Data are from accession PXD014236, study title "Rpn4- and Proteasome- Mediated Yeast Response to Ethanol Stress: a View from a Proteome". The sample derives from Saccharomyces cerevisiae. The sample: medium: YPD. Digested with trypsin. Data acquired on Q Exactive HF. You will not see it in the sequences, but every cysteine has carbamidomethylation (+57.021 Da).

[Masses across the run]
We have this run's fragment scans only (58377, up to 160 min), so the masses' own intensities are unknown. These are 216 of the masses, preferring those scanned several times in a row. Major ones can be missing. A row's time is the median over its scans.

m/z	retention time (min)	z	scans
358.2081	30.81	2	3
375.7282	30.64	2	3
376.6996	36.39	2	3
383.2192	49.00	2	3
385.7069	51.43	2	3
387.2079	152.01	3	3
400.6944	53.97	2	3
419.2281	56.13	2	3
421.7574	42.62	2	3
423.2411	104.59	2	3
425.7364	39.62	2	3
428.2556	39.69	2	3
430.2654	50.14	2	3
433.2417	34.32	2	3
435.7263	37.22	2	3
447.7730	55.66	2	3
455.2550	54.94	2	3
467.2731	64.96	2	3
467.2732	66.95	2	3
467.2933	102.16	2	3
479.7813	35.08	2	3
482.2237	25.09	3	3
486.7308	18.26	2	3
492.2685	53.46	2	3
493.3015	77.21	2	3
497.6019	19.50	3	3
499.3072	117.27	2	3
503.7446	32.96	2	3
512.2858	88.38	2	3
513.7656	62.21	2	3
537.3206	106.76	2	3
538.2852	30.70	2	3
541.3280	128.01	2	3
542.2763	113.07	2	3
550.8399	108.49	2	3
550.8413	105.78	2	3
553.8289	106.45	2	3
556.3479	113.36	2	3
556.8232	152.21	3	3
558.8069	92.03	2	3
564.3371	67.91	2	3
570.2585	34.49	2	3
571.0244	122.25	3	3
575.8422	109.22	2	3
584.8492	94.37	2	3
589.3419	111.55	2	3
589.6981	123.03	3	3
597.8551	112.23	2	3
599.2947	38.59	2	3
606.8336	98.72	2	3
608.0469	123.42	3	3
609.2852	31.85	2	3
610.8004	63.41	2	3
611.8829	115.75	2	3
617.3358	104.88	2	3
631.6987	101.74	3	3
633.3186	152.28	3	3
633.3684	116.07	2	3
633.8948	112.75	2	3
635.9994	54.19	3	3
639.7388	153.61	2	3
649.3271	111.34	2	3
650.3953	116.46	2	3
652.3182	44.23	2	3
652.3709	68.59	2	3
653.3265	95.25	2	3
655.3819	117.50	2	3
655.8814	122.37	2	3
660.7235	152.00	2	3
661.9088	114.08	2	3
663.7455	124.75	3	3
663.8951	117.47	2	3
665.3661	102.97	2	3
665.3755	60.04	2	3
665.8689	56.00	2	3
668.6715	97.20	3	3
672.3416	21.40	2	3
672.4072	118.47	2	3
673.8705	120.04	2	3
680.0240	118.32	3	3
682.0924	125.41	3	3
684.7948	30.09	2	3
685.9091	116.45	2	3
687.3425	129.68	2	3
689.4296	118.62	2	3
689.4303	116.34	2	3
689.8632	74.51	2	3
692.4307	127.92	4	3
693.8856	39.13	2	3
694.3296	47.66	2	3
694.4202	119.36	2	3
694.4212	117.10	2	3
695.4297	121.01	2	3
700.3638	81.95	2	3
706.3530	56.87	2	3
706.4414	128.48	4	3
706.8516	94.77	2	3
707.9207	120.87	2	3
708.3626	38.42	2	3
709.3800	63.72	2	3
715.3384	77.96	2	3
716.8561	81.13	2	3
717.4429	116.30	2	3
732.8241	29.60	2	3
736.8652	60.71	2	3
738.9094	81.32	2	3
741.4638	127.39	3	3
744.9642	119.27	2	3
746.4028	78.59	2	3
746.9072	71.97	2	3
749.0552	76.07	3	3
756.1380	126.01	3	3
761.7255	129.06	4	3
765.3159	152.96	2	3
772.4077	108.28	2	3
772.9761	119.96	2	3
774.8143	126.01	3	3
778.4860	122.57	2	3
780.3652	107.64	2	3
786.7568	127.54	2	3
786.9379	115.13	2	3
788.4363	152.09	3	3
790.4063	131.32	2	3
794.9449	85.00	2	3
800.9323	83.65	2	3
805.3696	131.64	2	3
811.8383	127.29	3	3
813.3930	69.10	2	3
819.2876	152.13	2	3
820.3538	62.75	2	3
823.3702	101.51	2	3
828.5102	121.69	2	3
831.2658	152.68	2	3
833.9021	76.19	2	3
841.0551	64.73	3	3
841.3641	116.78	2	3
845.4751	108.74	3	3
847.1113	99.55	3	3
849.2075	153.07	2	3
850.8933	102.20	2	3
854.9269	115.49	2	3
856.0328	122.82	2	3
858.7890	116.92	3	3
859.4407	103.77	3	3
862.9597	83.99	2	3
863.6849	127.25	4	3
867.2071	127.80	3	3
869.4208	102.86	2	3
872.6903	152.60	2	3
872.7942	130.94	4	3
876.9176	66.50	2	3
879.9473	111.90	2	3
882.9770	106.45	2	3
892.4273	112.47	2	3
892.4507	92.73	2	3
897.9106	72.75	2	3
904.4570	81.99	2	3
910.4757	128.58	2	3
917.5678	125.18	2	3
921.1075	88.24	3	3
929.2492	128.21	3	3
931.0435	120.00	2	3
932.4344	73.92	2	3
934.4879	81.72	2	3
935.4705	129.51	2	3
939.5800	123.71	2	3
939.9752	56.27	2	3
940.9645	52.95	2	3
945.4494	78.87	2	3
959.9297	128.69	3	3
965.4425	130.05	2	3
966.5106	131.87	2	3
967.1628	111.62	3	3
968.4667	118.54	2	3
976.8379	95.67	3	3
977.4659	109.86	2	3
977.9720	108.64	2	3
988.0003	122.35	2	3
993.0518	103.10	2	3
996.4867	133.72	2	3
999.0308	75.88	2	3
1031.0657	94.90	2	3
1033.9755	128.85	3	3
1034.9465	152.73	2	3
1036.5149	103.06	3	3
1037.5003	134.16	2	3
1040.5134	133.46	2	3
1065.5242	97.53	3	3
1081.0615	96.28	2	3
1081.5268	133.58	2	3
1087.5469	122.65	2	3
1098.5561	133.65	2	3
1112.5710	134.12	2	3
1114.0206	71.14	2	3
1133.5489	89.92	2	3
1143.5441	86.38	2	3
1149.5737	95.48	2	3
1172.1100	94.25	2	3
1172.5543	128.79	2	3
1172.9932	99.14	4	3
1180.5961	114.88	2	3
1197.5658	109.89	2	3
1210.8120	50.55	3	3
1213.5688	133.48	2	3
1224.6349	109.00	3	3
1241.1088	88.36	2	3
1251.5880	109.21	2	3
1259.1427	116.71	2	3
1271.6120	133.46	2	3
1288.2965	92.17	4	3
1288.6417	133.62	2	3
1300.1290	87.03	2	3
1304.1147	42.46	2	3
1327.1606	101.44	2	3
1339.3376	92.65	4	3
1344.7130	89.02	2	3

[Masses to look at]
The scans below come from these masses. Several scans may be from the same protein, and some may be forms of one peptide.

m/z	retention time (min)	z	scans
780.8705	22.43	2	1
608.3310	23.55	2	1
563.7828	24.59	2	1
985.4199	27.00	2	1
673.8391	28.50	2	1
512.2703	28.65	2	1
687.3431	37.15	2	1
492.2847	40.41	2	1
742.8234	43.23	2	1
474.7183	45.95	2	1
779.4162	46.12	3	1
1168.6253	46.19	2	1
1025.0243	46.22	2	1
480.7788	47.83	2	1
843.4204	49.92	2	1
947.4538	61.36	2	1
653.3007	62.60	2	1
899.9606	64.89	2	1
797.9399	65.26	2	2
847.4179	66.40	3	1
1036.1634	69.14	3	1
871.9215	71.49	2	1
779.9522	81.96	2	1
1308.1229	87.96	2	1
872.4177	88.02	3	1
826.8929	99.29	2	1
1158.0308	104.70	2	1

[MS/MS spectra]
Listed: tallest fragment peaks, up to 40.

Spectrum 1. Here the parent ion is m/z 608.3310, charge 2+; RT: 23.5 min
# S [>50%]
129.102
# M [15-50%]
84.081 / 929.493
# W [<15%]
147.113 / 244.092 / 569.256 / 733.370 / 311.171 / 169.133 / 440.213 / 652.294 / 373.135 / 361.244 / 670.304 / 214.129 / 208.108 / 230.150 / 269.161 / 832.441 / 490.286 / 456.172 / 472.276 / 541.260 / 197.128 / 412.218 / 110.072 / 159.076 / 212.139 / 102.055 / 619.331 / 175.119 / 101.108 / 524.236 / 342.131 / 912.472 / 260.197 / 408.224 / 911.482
Interpretation: GTKPVNEETLK
Est. probability: 99%
Source protein: Tryptophan--tRNA ligase, cytoplasmic (WRS1, Q12109)
Peak identities:
m/z 147.113: y1
m/z 260.197: y2
m/z 361.244: y3
m/z 490.286: y4
m/z 619.331: y5
m/z 733.370: y6
m/z 832.441: y7
m/z 929.493: y8
m/z 159.076: b2
m/z 129.102: y1-H2O
m/z 472.276: y4-H2O
m/z 911.482: y8-H2O
m/z 912.472: y8-NH3
m/z 269.161: b3-H2O
m/z 311.171: PVN internal
m/z 373.135: NEE internal
m/z 440.213: PVNE internal
m/z 569.256: PVNEE internal
m/z 670.304: PVNEET internal
m/z 84.081: K-NH3 immonium
m/z 101.108: K immonium
m/z 102.055: E immonium

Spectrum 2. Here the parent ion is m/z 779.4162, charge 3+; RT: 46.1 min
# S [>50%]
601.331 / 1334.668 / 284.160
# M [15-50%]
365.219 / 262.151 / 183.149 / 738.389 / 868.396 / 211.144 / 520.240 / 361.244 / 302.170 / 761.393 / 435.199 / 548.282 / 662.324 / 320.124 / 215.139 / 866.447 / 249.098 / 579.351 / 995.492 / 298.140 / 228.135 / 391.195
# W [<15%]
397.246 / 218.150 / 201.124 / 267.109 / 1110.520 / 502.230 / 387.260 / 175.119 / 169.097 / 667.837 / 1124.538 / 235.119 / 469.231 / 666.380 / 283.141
Interpretation: IPAEHLNVKPLEEQHPLESR
Est. probability: 99%
Source protein: Oxysterol-binding protein homolog 4 (KES1, P35844)
Peak identities:
m/z 175.119: y1
m/z 262.151: y2
m/z 391.195: y3
m/z 601.331: y5
m/z 738.389: y6
m/z 866.447: y7
m/z 995.492: y8
m/z 1124.538: y9
m/z 1334.668: y11
m/z 667.837: y11++
m/z 211.144: b2
m/z 548.282: b5
m/z 183.149: a2
m/z 169.097: PA internal
m/z 228.135: LN internal
m/z 235.119: HP internal
m/z 249.098: EH-H2O internal
m/z 267.109: EH internal
m/z 298.140: PAE internal
m/z 435.199: PAEH internal
m/z 469.231: PLEE internal
m/z 662.324: PAEHLN internal

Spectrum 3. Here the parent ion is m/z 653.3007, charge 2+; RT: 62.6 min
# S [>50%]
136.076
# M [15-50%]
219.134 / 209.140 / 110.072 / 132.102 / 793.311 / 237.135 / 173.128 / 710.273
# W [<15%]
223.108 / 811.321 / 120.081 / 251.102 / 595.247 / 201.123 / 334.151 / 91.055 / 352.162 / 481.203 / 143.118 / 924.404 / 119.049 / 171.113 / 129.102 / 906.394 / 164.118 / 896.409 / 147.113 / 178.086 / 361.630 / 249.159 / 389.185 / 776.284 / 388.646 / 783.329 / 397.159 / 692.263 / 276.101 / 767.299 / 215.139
Interpretation: HVDENDTLYSL
Est. probability: 99%
Source protein: Eukaryotic translation initiation factor 5B (FUN12, P39730)
Peak identities:
m/z 132.102: y1
m/z 219.134: y2
m/z 237.135: b2
m/z 352.162: b3
m/z 481.203: b4
m/z 595.247: b5
m/z 710.273: b6
m/z 811.321: b7
m/z 924.404: b8
m/z 201.123: y2-H2O
m/z 334.151: b3-H2O
m/z 692.263: b6-H2O
m/z 793.311: b7-H2O
m/z 397.159: b7-H2O++
m/z 906.394: b8-H2O
m/z 209.140: a2
m/z 783.329: a7
m/z 896.409: a8
m/z 215.139: TL internal
m/z 223.108: YS-CO internal
m/z 251.102: YS internal
m/z 110.072: H immonium
m/z 136.076: Y immonium

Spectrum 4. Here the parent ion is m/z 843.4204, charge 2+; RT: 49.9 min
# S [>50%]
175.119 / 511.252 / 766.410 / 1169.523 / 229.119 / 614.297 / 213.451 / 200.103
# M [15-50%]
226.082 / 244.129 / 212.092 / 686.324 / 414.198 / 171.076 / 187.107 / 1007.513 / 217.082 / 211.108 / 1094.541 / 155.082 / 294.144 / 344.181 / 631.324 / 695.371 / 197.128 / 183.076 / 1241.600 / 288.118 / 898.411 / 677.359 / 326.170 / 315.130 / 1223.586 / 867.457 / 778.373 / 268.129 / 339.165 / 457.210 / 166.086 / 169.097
Interpretation: LTELTHATSASEAQNI
Est. probability: 90%
Source protein: Protein GVP36 (GVP36, P40531)
Peak identities:
m/z 344.181: b3
m/z 695.371: b6
m/z 766.410: b7
m/z 867.457: b8
m/z 1241.600: b12
m/z 229.119: y2-NH3
m/z 197.128: b2-H2O
m/z 326.170: b3-H2O
m/z 677.359: b6-H2O
m/z 1007.513: b10-H2O
m/z 1094.541: b11-H2O
m/z 1223.586: b12-H2O
m/z 288.118: ASE internal

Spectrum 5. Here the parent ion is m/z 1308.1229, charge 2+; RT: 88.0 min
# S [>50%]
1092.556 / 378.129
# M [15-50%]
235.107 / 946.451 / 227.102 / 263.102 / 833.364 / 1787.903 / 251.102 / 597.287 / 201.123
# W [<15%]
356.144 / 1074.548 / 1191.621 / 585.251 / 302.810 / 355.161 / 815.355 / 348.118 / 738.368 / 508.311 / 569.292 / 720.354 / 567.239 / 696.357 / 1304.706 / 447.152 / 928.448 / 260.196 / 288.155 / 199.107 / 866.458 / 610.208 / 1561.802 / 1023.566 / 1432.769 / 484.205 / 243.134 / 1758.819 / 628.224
Interpretation: DFDYSVTPEEGALVPEKDDTFLK
Est. probability: 99%
Source protein: Oxysterol-binding protein homolog 4 (KES1, P35844)
Peak identities:
m/z 260.196: y2
m/z 508.311: y4
m/z 738.368: y6
m/z 866.458: y7
m/z 1092.556: y9
m/z 1191.621: y10
m/z 1304.706: y11
m/z 1432.769: y13
m/z 1561.802: y14
m/z 1787.903: y16
m/z 263.102: b2
m/z 378.129: b3
m/z 628.224: b5
m/z 720.354: y6-H2O
m/z 1074.548: y9-H2O
m/z 610.208: b5-H2O
m/z 235.107: a2
m/z 199.107: TP internal
m/z 201.123: VT internal
m/z 227.102: PE internal
m/z 251.102: YS internal
m/z 288.155: SVT internal
m/z 356.144: PEE internal
m/z 484.205: PEEGA internal
m/z 585.251: PEKDD internal
m/z 597.287: PEEGAL internal

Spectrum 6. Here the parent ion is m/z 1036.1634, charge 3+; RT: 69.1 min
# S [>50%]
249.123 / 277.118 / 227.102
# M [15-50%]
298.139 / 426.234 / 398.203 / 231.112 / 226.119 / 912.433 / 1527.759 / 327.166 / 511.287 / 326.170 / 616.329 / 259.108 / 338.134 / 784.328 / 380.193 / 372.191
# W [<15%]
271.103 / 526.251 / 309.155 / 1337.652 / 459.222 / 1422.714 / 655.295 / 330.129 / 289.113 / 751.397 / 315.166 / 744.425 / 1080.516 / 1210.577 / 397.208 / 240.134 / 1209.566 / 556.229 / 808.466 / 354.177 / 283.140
Interpretation: EFLSNSFAEEPEAKPEVAEEEKPQTAIS
Est. probability: 60%
Source protein: Protein GVP36 (GVP36, P40531), if the peptide is right
Peak identities:
m/z 616.329: y6
m/z 744.425: y7
m/z 1527.759: y14
m/z 277.118: b2
m/z 259.108: b2-H2O
m/z 372.191: b3-H2O
m/z 459.222: b4-H2O
m/z 249.123: a2
m/z 271.103: SNS-H2O internal
m/z 289.113: SNS internal
m/z 298.139: PEA internal
m/z 309.155: PQT-H2O internal
m/z 315.166: LSN internal
m/z 326.170: PEV internal
m/z 327.166: PQT internal
m/z 330.129: AEE internal
m/z 397.208: PEVA internal
m/z 398.203: PQTA internal
m/z 426.234: PEAK internal
m/z 511.287: PQTAI internal
m/z 526.251: PEVAE internal
m/z 655.295: PEVAEE internal

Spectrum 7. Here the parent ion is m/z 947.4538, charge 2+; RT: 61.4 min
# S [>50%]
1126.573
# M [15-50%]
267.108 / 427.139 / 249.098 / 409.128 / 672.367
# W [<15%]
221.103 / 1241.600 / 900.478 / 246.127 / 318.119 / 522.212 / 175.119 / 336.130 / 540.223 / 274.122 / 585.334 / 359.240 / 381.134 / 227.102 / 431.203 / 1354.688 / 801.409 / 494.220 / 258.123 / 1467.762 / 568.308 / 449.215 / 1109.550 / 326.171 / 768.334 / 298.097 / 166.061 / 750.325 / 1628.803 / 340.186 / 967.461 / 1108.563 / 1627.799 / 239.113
Interpretation: EHCLIDPEVESPELAR
Est. probability: 99%
Source protein: Oxysterol-binding protein homolog 4 (KES1, P35844)
Peak identities:
m/z 175.119: y1
m/z 359.240: y3
m/z 585.334: y5
m/z 672.367: y6
m/z 801.409: y7
m/z 900.478: y8
m/z 1126.573: y10
m/z 1241.600: y11
m/z 1354.688: y12
m/z 1467.762: y13
m/z 1627.799: y14
m/z 267.108: b2
m/z 427.139: b3
m/z 540.223: b4
m/z 768.334: b6
m/z 568.308: y5-NH3
m/z 1108.563: y10-H2O
m/z 1109.550: y10-NH3
m/z 249.098: b2-H2O
m/z 409.128: b3-H2O
m/z 522.212: b4-H2O
m/z 750.325: b6-H2O
m/z 239.113: a2
m/z 227.102: PE internal
m/z 246.127: CL-CO internal
m/z 274.122: CL internal
m/z 298.097: HC internal
m/z 326.171: IDP internal
m/z 340.186: PEL internal
m/z 1628.803: y14 iso1

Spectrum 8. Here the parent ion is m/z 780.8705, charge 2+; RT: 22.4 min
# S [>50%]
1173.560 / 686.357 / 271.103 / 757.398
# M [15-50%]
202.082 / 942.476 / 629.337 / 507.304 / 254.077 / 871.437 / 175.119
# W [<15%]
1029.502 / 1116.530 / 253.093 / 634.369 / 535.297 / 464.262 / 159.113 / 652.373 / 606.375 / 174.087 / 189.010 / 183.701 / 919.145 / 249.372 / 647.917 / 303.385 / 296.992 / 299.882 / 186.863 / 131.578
Interpretation: NSSVGSSANAGPTQQR
Est. probability: 99%
Source protein: Down-regulator of invasive growth 1 (DIG1, Q03063)
Peak identities:
m/z 175.119: y1
m/z 629.337: y5
m/z 686.357: y6
m/z 757.398: y7
m/z 871.437: y8
m/z 942.476: y9
m/z 1029.502: y10
m/z 1116.530: y11
m/z 1173.560: y12
m/z 202.082: b2
m/z 271.103: b3-H2O
m/z 174.087: a2

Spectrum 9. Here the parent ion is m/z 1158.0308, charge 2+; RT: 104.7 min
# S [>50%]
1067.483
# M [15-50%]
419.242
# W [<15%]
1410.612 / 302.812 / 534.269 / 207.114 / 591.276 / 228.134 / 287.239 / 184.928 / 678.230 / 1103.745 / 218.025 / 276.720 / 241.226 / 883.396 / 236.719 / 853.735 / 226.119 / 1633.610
Interpretation: SFTDLNNIIDDPSFSDDMIR
Est. probability: 90%
Source protein: GTPase-activating protein BEM2/IPL2 (BEM2, P39960)
Peak identities:
m/z 419.242: y3
m/z 534.269: y4
m/z 883.396: y7
m/z 1067.483: y9
m/z 1410.612: y12
m/z 207.114: a2
m/z 228.134: LN internal

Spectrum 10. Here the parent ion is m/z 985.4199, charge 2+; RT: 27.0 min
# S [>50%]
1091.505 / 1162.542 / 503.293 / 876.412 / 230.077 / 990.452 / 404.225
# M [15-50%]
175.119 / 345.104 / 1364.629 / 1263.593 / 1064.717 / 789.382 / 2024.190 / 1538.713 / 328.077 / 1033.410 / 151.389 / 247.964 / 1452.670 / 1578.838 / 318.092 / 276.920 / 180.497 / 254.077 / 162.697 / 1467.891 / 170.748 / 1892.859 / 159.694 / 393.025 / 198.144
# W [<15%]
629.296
Interpretation: NDDSSSTTATNSGNDVASAR
Est. probability: 99%
Source protein: GTPase-activating protein BEM2/IPL2 (BEM2, P39960)
Peak identities:
m/z 175.119: y1
m/z 404.225: y4
m/z 503.293: y5
m/z 789.382: y8
m/z 876.412: y9
m/z 990.452: y10
m/z 1091.505: y11
m/z 1162.542: y12
m/z 1263.593: y13
m/z 1364.629: y14
m/z 1538.713: y16
m/z 230.077: b2
m/z 345.104: b3
m/z 328.077: b3-NH3
m/z 318.092: DDS internal

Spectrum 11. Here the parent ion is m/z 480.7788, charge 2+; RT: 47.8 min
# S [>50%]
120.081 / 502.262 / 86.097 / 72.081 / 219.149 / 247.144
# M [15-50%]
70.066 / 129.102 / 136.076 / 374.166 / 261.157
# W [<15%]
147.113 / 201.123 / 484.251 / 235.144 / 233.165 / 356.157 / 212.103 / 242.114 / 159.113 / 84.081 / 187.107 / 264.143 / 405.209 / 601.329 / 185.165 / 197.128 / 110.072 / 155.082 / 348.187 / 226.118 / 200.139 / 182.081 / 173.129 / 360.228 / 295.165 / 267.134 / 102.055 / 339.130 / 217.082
Interpretation: VFIVPGSNK
Est. probability: 99%
Source protein: H/ACA ribonucleoprotein complex subunit NHP2 (NHP2, P32495)
Peak identities:
m/z 147.113: y1
m/z 261.157: y2
m/z 348.187: y3
m/z 405.209: y4
m/z 502.262: y5
m/z 601.329: y6
m/z 247.144: b2
m/z 360.228: b3
m/z 129.102: y1-H2O
m/z 484.251: y5-H2O
m/z 219.149: a2
m/z 155.082: PG internal
m/z 197.128: VP internal
m/z 242.114: PGS internal
m/z 356.157: PGSN internal
m/z 70.066: P immonium
m/z 72.081: V immonium
m/z 84.081: K-NH3 immonium
m/z 86.097: L/I immonium
m/z 120.081: F immonium

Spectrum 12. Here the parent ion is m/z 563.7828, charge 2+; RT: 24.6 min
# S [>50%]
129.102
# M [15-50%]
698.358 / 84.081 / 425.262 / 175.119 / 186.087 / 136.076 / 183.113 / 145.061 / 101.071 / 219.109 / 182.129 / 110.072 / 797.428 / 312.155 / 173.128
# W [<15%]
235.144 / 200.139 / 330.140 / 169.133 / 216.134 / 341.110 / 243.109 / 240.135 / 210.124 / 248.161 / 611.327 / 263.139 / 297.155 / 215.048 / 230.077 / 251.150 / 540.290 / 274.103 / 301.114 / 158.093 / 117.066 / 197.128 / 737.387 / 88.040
Interpretation: SGGQVSADLHR
Est. probability: 99%
Source protein: Tryptophan--tRNA ligase, cytoplasmic (WRS1, Q12109)
Peak identities:
m/z 175.119: y1
m/z 425.262: y3
m/z 540.290: y4
m/z 611.327: y5
m/z 698.358: y6
m/z 797.428: y7
m/z 145.061: b2
m/z 330.140: b4
m/z 158.093: y1-NH3
m/z 117.066: a2
m/z 243.109: GGQ internal
m/z 274.103: SAD internal
m/z 88.040: D immonium
m/z 101.071: Q immonium
m/z 110.072: H immonium

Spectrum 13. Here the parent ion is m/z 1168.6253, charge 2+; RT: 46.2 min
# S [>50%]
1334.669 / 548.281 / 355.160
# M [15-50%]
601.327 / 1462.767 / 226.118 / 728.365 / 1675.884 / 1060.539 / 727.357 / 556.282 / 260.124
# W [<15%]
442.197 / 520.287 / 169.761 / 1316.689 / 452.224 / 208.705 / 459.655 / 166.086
The same neutral mass as scan 2, at another charge and at about the same time. Recurring here: scan 2's b5, y5 and y11.
Interpretation: IPAEHLNVKPLEEQHPLESR
Est. probability: 90%
Source protein: Oxysterol-binding protein homolog 4 (KES1, P35844)
Peak identities:
m/z 601.327: y5
m/z 1334.669: y11
m/z 1462.767: y12
m/z 1675.884: y14
m/z 548.281: b5
m/z 520.287: a5

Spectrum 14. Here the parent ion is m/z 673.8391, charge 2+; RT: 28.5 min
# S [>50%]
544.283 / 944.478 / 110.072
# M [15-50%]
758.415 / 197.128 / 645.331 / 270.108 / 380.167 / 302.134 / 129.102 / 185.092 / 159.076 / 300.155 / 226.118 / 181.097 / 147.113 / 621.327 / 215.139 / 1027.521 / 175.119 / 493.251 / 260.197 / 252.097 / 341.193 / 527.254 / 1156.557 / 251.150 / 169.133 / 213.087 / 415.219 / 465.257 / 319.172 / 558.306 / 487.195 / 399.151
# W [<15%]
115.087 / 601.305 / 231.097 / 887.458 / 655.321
Interpretation: unknown

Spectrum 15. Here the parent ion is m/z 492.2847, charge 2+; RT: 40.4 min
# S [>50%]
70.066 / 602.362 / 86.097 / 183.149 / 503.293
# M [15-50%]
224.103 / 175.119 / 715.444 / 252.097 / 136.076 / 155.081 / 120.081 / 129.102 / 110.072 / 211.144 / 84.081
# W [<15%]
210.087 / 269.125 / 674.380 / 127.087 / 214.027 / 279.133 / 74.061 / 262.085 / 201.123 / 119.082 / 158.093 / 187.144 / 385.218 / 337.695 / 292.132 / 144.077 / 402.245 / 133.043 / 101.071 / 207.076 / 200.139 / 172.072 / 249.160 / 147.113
Interpretation: NGPIVTNIR
Est. probability: 99%
Source protein: Eukaryotic translation initiation factor 5B (FUN12, P39730)
Peak identities:
m/z 175.119: y1
m/z 402.245: y3
m/z 503.293: y4
m/z 602.362: y5
m/z 715.444: y6
m/z 172.072: b2
m/z 269.125: b3
m/z 158.093: y1-NH3
m/z 385.218: y3-NH3
m/z 252.097: b3-NH3
m/z 144.077: a2
m/z 127.087: GP-CO internal
m/z 155.081: GP internal
m/z 183.149: PI-CO internal
m/z 201.123: VT internal
m/z 211.144: PI internal
m/z 70.066: P immonium
m/z 74.061: T immonium
m/z 86.097: L/I immonium

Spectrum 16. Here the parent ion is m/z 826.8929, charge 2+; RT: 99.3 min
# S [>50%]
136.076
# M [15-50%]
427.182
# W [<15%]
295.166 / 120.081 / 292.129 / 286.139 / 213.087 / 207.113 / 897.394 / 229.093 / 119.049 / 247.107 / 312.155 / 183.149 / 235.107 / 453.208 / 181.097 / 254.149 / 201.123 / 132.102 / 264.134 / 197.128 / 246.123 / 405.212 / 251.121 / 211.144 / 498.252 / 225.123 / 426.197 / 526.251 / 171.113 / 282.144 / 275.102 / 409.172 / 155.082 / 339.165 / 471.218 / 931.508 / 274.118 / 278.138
Interpretation: ELGGNPDVDVAYQYL
Est. probability: 90%
Source protein: Tryptophan--tRNA ligase, cytoplasmic (WRS1, Q12109)
Peak identities:
m/z 132.102: y1
m/z 295.166: y2
m/z 471.218: b5
m/z 897.394: b9
m/z 405.212: y3-H2O
m/z 225.123: b2-H2O
m/z 282.144: b3-H2O
m/z 339.165: b4-H2O
m/z 453.208: b5-H2O
m/z 171.113: LG internal
m/z 207.113: AY-CO internal
m/z 213.087: PD internal
m/z 229.093: GGN internal
m/z 235.107: AY internal
m/z 264.134: YQ-CO internal
m/z 286.139: DVA internal
m/z 292.129: YQ internal
m/z 312.155: PDV internal
m/z 426.197: NPDV internal
m/z 427.182: PDVD internal
m/z 526.251: PDVDV internal
m/z 136.076: Y immonium

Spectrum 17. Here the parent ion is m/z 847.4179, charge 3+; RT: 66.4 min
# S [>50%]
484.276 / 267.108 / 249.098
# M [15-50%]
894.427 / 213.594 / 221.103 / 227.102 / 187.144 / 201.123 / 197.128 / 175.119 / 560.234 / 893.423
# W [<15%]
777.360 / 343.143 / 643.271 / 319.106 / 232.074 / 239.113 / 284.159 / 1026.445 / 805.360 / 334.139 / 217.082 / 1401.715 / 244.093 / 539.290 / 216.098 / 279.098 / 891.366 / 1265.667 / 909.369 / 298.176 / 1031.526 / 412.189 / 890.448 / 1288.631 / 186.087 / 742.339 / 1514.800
Interpretation: EHPEFGETVLLSEQVSHHPPVTA
Est. probability: 60%
Source protein: Oxysterol-binding protein homolog 4 (KES1, P35844), if the peptide is right
Peak identities:
m/z 484.276: y5
m/z 1288.631: y12
m/z 1401.715: y13
m/z 1514.800: y14
m/z 267.108: b2
m/z 1026.445: b9
m/z 249.098: b2-H2O
m/z 909.369: b8-H2O
m/z 239.113: a2
m/z 298.176: PVT internal
m/z 334.139: EFG internal
m/z 560.234: PEFGE internal

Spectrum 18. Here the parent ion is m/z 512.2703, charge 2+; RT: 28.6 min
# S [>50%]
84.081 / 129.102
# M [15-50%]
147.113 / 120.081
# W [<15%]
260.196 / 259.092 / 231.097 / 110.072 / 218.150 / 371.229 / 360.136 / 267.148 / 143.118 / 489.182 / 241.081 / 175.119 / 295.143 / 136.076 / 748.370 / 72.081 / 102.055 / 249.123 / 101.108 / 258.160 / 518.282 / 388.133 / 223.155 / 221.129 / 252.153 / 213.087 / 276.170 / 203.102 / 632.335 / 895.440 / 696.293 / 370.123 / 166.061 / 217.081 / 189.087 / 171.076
Interpretation: KFTEEELK
Est. probability: 99%
Source protein: Protein PBDC1 homolog (YPL225W, Q08971)
Peak identities:
m/z 147.113: y1
m/z 260.196: y2
m/z 518.282: y4
m/z 748.370: y6
m/z 895.440: y7
m/z 276.170: b2
m/z 129.102: y1-H2O
m/z 371.229: y3-H2O
m/z 258.160: b2-H2O
m/z 101.108: a1
m/z 370.123: EEE-H2O internal
m/z 388.133: EEE internal
m/z 489.182: TEEE internal
m/z 84.081: K-NH3 immonium
m/z 102.055: E immonium
m/z 120.081: F immonium

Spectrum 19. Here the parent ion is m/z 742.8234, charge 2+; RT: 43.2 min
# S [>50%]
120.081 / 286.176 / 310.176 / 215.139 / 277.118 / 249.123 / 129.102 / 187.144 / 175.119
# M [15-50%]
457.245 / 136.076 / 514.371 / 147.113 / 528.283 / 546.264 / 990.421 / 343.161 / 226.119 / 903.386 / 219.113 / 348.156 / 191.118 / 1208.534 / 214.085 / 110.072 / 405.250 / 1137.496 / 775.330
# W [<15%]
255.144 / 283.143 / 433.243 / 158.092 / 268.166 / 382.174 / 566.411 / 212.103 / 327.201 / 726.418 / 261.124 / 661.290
Interpretation: FEAFSGANDQQDR
Est. probability: 99%
Source protein: WD repeat-containing protein YMR102C (YMR102C, Q03177)
Peak identities:
m/z 175.119: y1
m/z 546.264: y4
m/z 661.290: y5
m/z 775.330: y6
m/z 903.386: y8
m/z 990.421: y9
m/z 1137.496: y10
m/z 1208.534: y11
m/z 277.118: b2
m/z 348.156: b3
m/z 158.092: y1-NH3
m/z 249.123: a2
m/z 120.081: F immonium

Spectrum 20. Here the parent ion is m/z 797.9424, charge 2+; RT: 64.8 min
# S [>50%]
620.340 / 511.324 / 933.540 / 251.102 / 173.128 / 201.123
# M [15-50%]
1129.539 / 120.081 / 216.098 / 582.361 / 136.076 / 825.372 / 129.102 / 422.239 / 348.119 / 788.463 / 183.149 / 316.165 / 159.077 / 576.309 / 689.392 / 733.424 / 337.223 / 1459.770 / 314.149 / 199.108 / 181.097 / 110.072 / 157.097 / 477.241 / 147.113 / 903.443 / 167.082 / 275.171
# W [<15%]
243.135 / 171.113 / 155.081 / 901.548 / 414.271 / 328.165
Interpretation: SASEAQNILVAPGPIK
Est. probability: 85%
Source protein: Protein GVP36 (GVP36, P40531)
Peak identities:
m/z 147.113: y1
m/z 414.271: y4
m/z 511.324: y5
m/z 582.361: y6
m/z 159.077: b2
m/z 129.102: y1-H2O

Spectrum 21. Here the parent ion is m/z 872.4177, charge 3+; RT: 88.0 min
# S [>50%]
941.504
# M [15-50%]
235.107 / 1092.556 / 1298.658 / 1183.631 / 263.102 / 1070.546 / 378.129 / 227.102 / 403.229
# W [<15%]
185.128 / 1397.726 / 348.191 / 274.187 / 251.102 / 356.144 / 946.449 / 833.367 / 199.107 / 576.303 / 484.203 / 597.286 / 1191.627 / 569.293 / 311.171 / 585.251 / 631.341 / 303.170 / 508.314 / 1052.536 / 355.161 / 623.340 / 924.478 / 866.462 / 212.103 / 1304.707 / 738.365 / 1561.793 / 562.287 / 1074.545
Same neutral mass as scan 5, at another charge and at about the same time. Recurring here: scan 5's b2, b3, y4, y6, y7, y9, y10 and y11.
Interpretation: DFDYSVTPEEGALVPEKDDTFLK
Est. probability: 90%
Source protein: Oxysterol-binding protein homolog 4 (KES1, P35844)
Peak identities:
m/z 508.314: y4
m/z 623.340: y5
m/z 738.365: y6
m/z 866.462: y7
m/z 1092.556: y9
m/z 1191.627: y10
m/z 1304.707: y11
m/z 263.102: b2
m/z 378.129: b3
m/z 303.170: y5-H2O++
m/z 1074.545: y9-H2O
m/z 235.107: a2
m/z 356.144: PEE internal
m/z 484.203: PEEGA internal
m/z 585.251: PEKDD internal
m/z 597.286: PEEGAL internal

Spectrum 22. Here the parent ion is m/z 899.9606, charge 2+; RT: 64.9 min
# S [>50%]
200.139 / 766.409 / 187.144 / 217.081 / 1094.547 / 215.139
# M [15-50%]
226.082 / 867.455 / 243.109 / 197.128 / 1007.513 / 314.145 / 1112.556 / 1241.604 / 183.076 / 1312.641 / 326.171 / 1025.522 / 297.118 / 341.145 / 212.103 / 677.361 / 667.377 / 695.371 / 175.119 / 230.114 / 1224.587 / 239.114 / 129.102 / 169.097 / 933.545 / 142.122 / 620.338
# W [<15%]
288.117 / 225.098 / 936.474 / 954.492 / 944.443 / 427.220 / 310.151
Against scan 4, the neutral mass is about 113.08 Da heavier. Recurring here: that scan's b6, b7, b8 and b12.
Interpretation: LTELTHATSASEAQNIL
Est. probability: 98%
Source protein: Protein GVP36 (GVP36, P40531)
Peak identities:
m/z 215.139: b2
m/z 695.371: b6
m/z 766.409: b7
m/z 867.455: b8
m/z 954.492: b9
m/z 1025.522: b10
m/z 1112.556: b11
m/z 1241.604: b12
m/z 1312.641: b13
m/z 1224.587: y12-NH3
m/z 197.128: b2-H2O
m/z 326.171: b3-H2O
m/z 677.361: b6-H2O
m/z 936.474: b9-H2O
m/z 1007.513: b10-H2O
m/z 1094.547: b11-H2O
m/z 187.144: a2
m/z 667.377: a6
m/z 217.081: SE internal
m/z 239.114: TH internal
m/z 243.109: QN internal
m/z 288.117: ASE internal
m/z 310.151: THA internal
m/z 314.145: AQN internal

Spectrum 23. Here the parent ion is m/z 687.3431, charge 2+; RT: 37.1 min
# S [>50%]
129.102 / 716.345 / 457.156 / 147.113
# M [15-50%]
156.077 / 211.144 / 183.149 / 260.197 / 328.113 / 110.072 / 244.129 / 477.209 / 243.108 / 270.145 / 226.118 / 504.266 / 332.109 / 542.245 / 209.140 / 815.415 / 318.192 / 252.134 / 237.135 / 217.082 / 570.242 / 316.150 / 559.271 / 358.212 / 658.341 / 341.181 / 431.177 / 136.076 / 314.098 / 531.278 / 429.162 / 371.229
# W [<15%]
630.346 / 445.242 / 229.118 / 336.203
Interpretation: KDSEVVPDDELK
Est. probability: 99%
Source protein: Eukaryotic translation initiation factor 5B (FUN12, P39730)
Peak identities:
m/z 147.113: y1
m/z 260.197: y2
m/z 504.266: y4
m/z 716.345: y6
m/z 815.415: y7
m/z 244.129: b2
m/z 559.271: b5
m/z 658.341: b6
m/z 129.102: y1-H2O
m/z 371.229: y3-H2O
m/z 226.118: b2-H2O
m/z 542.245: b5-NH3
m/z 531.278: a5
m/z 630.346: a6
m/z 314.098: DSE-H2O internal
m/z 316.150: SEV internal
m/z 328.113: PDD internal
m/z 332.109: DSE internal
m/z 431.177: DSEV internal
m/z 457.156: PDDE internal
m/z 570.242: PDDEL internal

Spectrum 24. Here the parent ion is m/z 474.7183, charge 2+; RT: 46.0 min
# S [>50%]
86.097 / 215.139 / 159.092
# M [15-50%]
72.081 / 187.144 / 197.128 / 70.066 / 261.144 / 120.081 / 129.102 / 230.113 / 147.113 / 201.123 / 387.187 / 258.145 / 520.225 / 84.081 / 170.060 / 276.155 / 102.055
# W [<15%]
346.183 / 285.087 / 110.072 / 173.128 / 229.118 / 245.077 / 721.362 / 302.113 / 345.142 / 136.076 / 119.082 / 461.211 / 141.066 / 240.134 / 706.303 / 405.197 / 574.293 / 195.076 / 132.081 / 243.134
Interpretation: ELWDEEK
Est. probability: 99%
Source protein: Oxysterol-binding protein homolog 4 (KES1, P35844)
Peak identities:
m/z 147.113: y1
m/z 276.155: y2
m/z 405.197: y3
m/z 520.225: y4
m/z 706.303: y5
m/z 243.134: b2
m/z 129.102: y1-H2O
m/z 258.145: y2-H2O
m/z 387.187: y3-H2O
m/z 345.142: y5-NH3++
m/z 102.055: a1
m/z 215.139: a2
m/z 245.077: DE internal
m/z 302.113: WD internal
m/z 84.081: K-NH3 immonium
m/z 86.097: L/I immonium
m/z 159.092: W immonium

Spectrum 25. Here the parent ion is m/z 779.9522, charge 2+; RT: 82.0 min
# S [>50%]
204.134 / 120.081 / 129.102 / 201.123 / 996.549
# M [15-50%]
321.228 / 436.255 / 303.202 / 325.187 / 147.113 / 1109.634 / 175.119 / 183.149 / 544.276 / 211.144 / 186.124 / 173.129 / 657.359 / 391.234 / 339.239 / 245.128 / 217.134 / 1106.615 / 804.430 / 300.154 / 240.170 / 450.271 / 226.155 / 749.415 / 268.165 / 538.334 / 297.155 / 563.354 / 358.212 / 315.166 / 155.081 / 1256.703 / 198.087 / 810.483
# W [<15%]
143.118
Interpretation: KPLNPFLGELFVGK
Est. probability: 99%
Source protein: Oxysterol-binding protein homolog 4 (KES1, P35844)
Peak identities:
m/z 147.113: y1
m/z 204.134: y2
m/z 303.202: y3
m/z 450.271: y4
m/z 563.354: y5
m/z 749.415: y7
m/z 1106.615: y10
m/z 226.155: b2
m/z 339.239: b3
m/z 810.483: b7
m/z 996.549: b9
m/z 1109.634: b10
m/z 1256.703: b11
m/z 129.102: y1-H2O
m/z 186.124: y2-H2O
m/z 321.228: b3-H2O
m/z 436.255: b4-NH3
m/z 183.149: PL-CO internal
m/z 211.144: PL internal
m/z 217.134: PF-CO internal
m/z 245.128: PF internal
m/z 300.154: LGE internal
m/z 325.187: PLN internal
m/z 358.212: PFL internal
m/z 544.276: PFLGE internal
m/z 657.359: PFLGEL internal
m/z 120.081: F immonium

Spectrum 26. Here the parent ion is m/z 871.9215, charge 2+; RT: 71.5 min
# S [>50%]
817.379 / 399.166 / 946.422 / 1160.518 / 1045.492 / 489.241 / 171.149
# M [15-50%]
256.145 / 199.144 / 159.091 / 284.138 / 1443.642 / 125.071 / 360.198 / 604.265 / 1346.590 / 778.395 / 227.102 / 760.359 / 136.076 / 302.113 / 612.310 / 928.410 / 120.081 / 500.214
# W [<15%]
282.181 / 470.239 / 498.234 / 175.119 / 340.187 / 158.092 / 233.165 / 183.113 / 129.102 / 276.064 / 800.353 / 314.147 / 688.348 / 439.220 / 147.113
Interpretation: VVTPWDVEGGVDEQGR
Est. probability: 99%
Source protein: Tryptophan--tRNA ligase, cytoplasmic (WRS1, Q12109)
Peak identities:
m/z 175.119: y1
m/z 360.198: y3
m/z 489.241: y4
m/z 604.265: y5
m/z 760.359: y7
m/z 817.379: y8
m/z 946.422: y9
m/z 1045.492: y10
m/z 1160.518: y11
m/z 1346.590: y12
m/z 1443.642: y13
m/z 199.144: b2
m/z 158.092: y1-NH3
m/z 800.353: y8-NH3
m/z 928.410: y9-H2O
m/z 282.181: b3-H2O
m/z 171.149: a2
m/z 256.145: PW-CO internal
m/z 284.138: PW internal
m/z 302.113: WD internal
m/z 399.166: PWD internal
m/z 498.234: PWDV internal
m/z 500.214: TPWD internal
m/z 159.091: W immonium

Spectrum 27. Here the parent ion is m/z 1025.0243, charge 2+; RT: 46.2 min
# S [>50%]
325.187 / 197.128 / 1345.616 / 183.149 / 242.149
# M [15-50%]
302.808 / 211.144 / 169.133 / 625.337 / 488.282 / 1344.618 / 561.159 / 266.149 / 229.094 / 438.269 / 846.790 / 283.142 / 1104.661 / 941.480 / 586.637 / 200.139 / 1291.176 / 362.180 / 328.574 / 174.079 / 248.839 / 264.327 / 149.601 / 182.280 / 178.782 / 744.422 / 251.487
Interpretation: VPAPLNLSDSNTNTHGGNIK
Est. probability: 90%
Source protein: Down-regulator of invasive growth 1 (DIG1, Q03063)
Peak identities:
m/z 488.282: y5
m/z 625.337: y6
m/z 941.480: y9
m/z 1344.618: y13
m/z 197.128: b2
m/z 169.133: a2
m/z 229.094: GGN internal
m/z 266.149: PAP internal
m/z 325.187: PLN internal
m/z 438.269: PLNL internal

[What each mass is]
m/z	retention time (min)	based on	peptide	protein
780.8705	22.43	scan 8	NSSVGSSANAGPTQQR	DIG1
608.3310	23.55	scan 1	GTKPVNEETLK	WRS1
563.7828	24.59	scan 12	SGGQVSADLHR	WRS1
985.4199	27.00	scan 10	NDDSSSTTATNSGNDVASAR	BEM2
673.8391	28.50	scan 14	unknown	-
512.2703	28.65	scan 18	KFTEEELK	YPL225W
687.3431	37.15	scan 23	KDSEVVPDDELK	FUN12
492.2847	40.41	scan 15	NGPIVTNIR	FUN12
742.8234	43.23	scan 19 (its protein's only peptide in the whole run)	FEAFSGANDQQDR	YMR102C (rests on one peptide)
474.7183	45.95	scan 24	ELWDEEK	KES1
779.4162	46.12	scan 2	IPAEHLNVKPLEEQHPLESR	KES1
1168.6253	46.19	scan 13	IPAEHLNVKPLEEQHPLESR	KES1
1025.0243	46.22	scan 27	VPAPLNLSDSNTNTHGGNIK	DIG1
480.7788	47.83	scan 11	VFIVPGSNK	NHP2
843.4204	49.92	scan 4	LTELTHATSASEAQNI	GVP36
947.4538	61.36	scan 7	EHCLIDPEVESPELAR	KES1
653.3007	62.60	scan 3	HVDENDTLYSL	FUN12
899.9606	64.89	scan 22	LTELTHATSASEAQNIL	GVP36
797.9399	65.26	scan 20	SASEAQNILVAPGPIK	GVP36
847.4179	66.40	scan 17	EHPEFGETVLLSEQVSHHPPVTA (uncertain)	KES1, if the peptide is right
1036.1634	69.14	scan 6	EFLSNSFAEEPEAKPEVAEEEKPQTAIS (uncertain)	GVP36, if the peptide is right
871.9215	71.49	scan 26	VVTPWDVEGGVDEQGR	WRS1
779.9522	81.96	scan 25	KPLNPFLGELFVGK	KES1
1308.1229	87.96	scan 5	DFDYSVTPEEGALVPEKDDTFLK	KES1
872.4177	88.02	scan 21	DFDYSVTPEEGALVPEKDDTFLK	KES1
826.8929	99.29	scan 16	ELGGNPDVDVAYQYL	WRS1
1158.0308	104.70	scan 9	SFTDLNNIIDDPSFSDDMIR	BEM2

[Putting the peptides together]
- Scans 1, 12, 16 and 26: 4 peptides of Tryptophan--tRNA ligase, cytoplasmic (WRS1, Q12109). These scans cover residues 26-41, 55-65 and 324-349 of its 432 residues.
- Scans 2, 5, 7, 13, 21, 24 and 25: 5 peptides of Oxysterol-binding protein homolog 4 (KES1, P35844). These scans cover residues 66-81, 109-122, 295-314, 364-386 and 424-430 of its 434 residues. Scan 17 may belong here too.
- Scans 3, 15 and 23: 3 peptides of Eukaryotic translation initiation factor 5B (FUN12, P39730). These scans cover residues 303-314, 668-676 and 956-966 of its 1002 residues.
- Scans 4, 20 and 22: 3 peptides of Protein GVP36 (GVP36, P40531). These scans cover residues 106-129 of its 326 residues. Scan 6 may belong here too.
- Scans 8 and 27: 2 peptides of Down-regulator of invasive growth 1 (DIG1, Q03063). These scans cover residues 101-120 and 292-307 of its 452 residues.
- Scans 9 and 10: 2 peptides of GTPase-activating protein BEM2/IPL2 (BEM2, P39960). These scans cover residues 286-305 and 1346-1365 of its 2167 residues.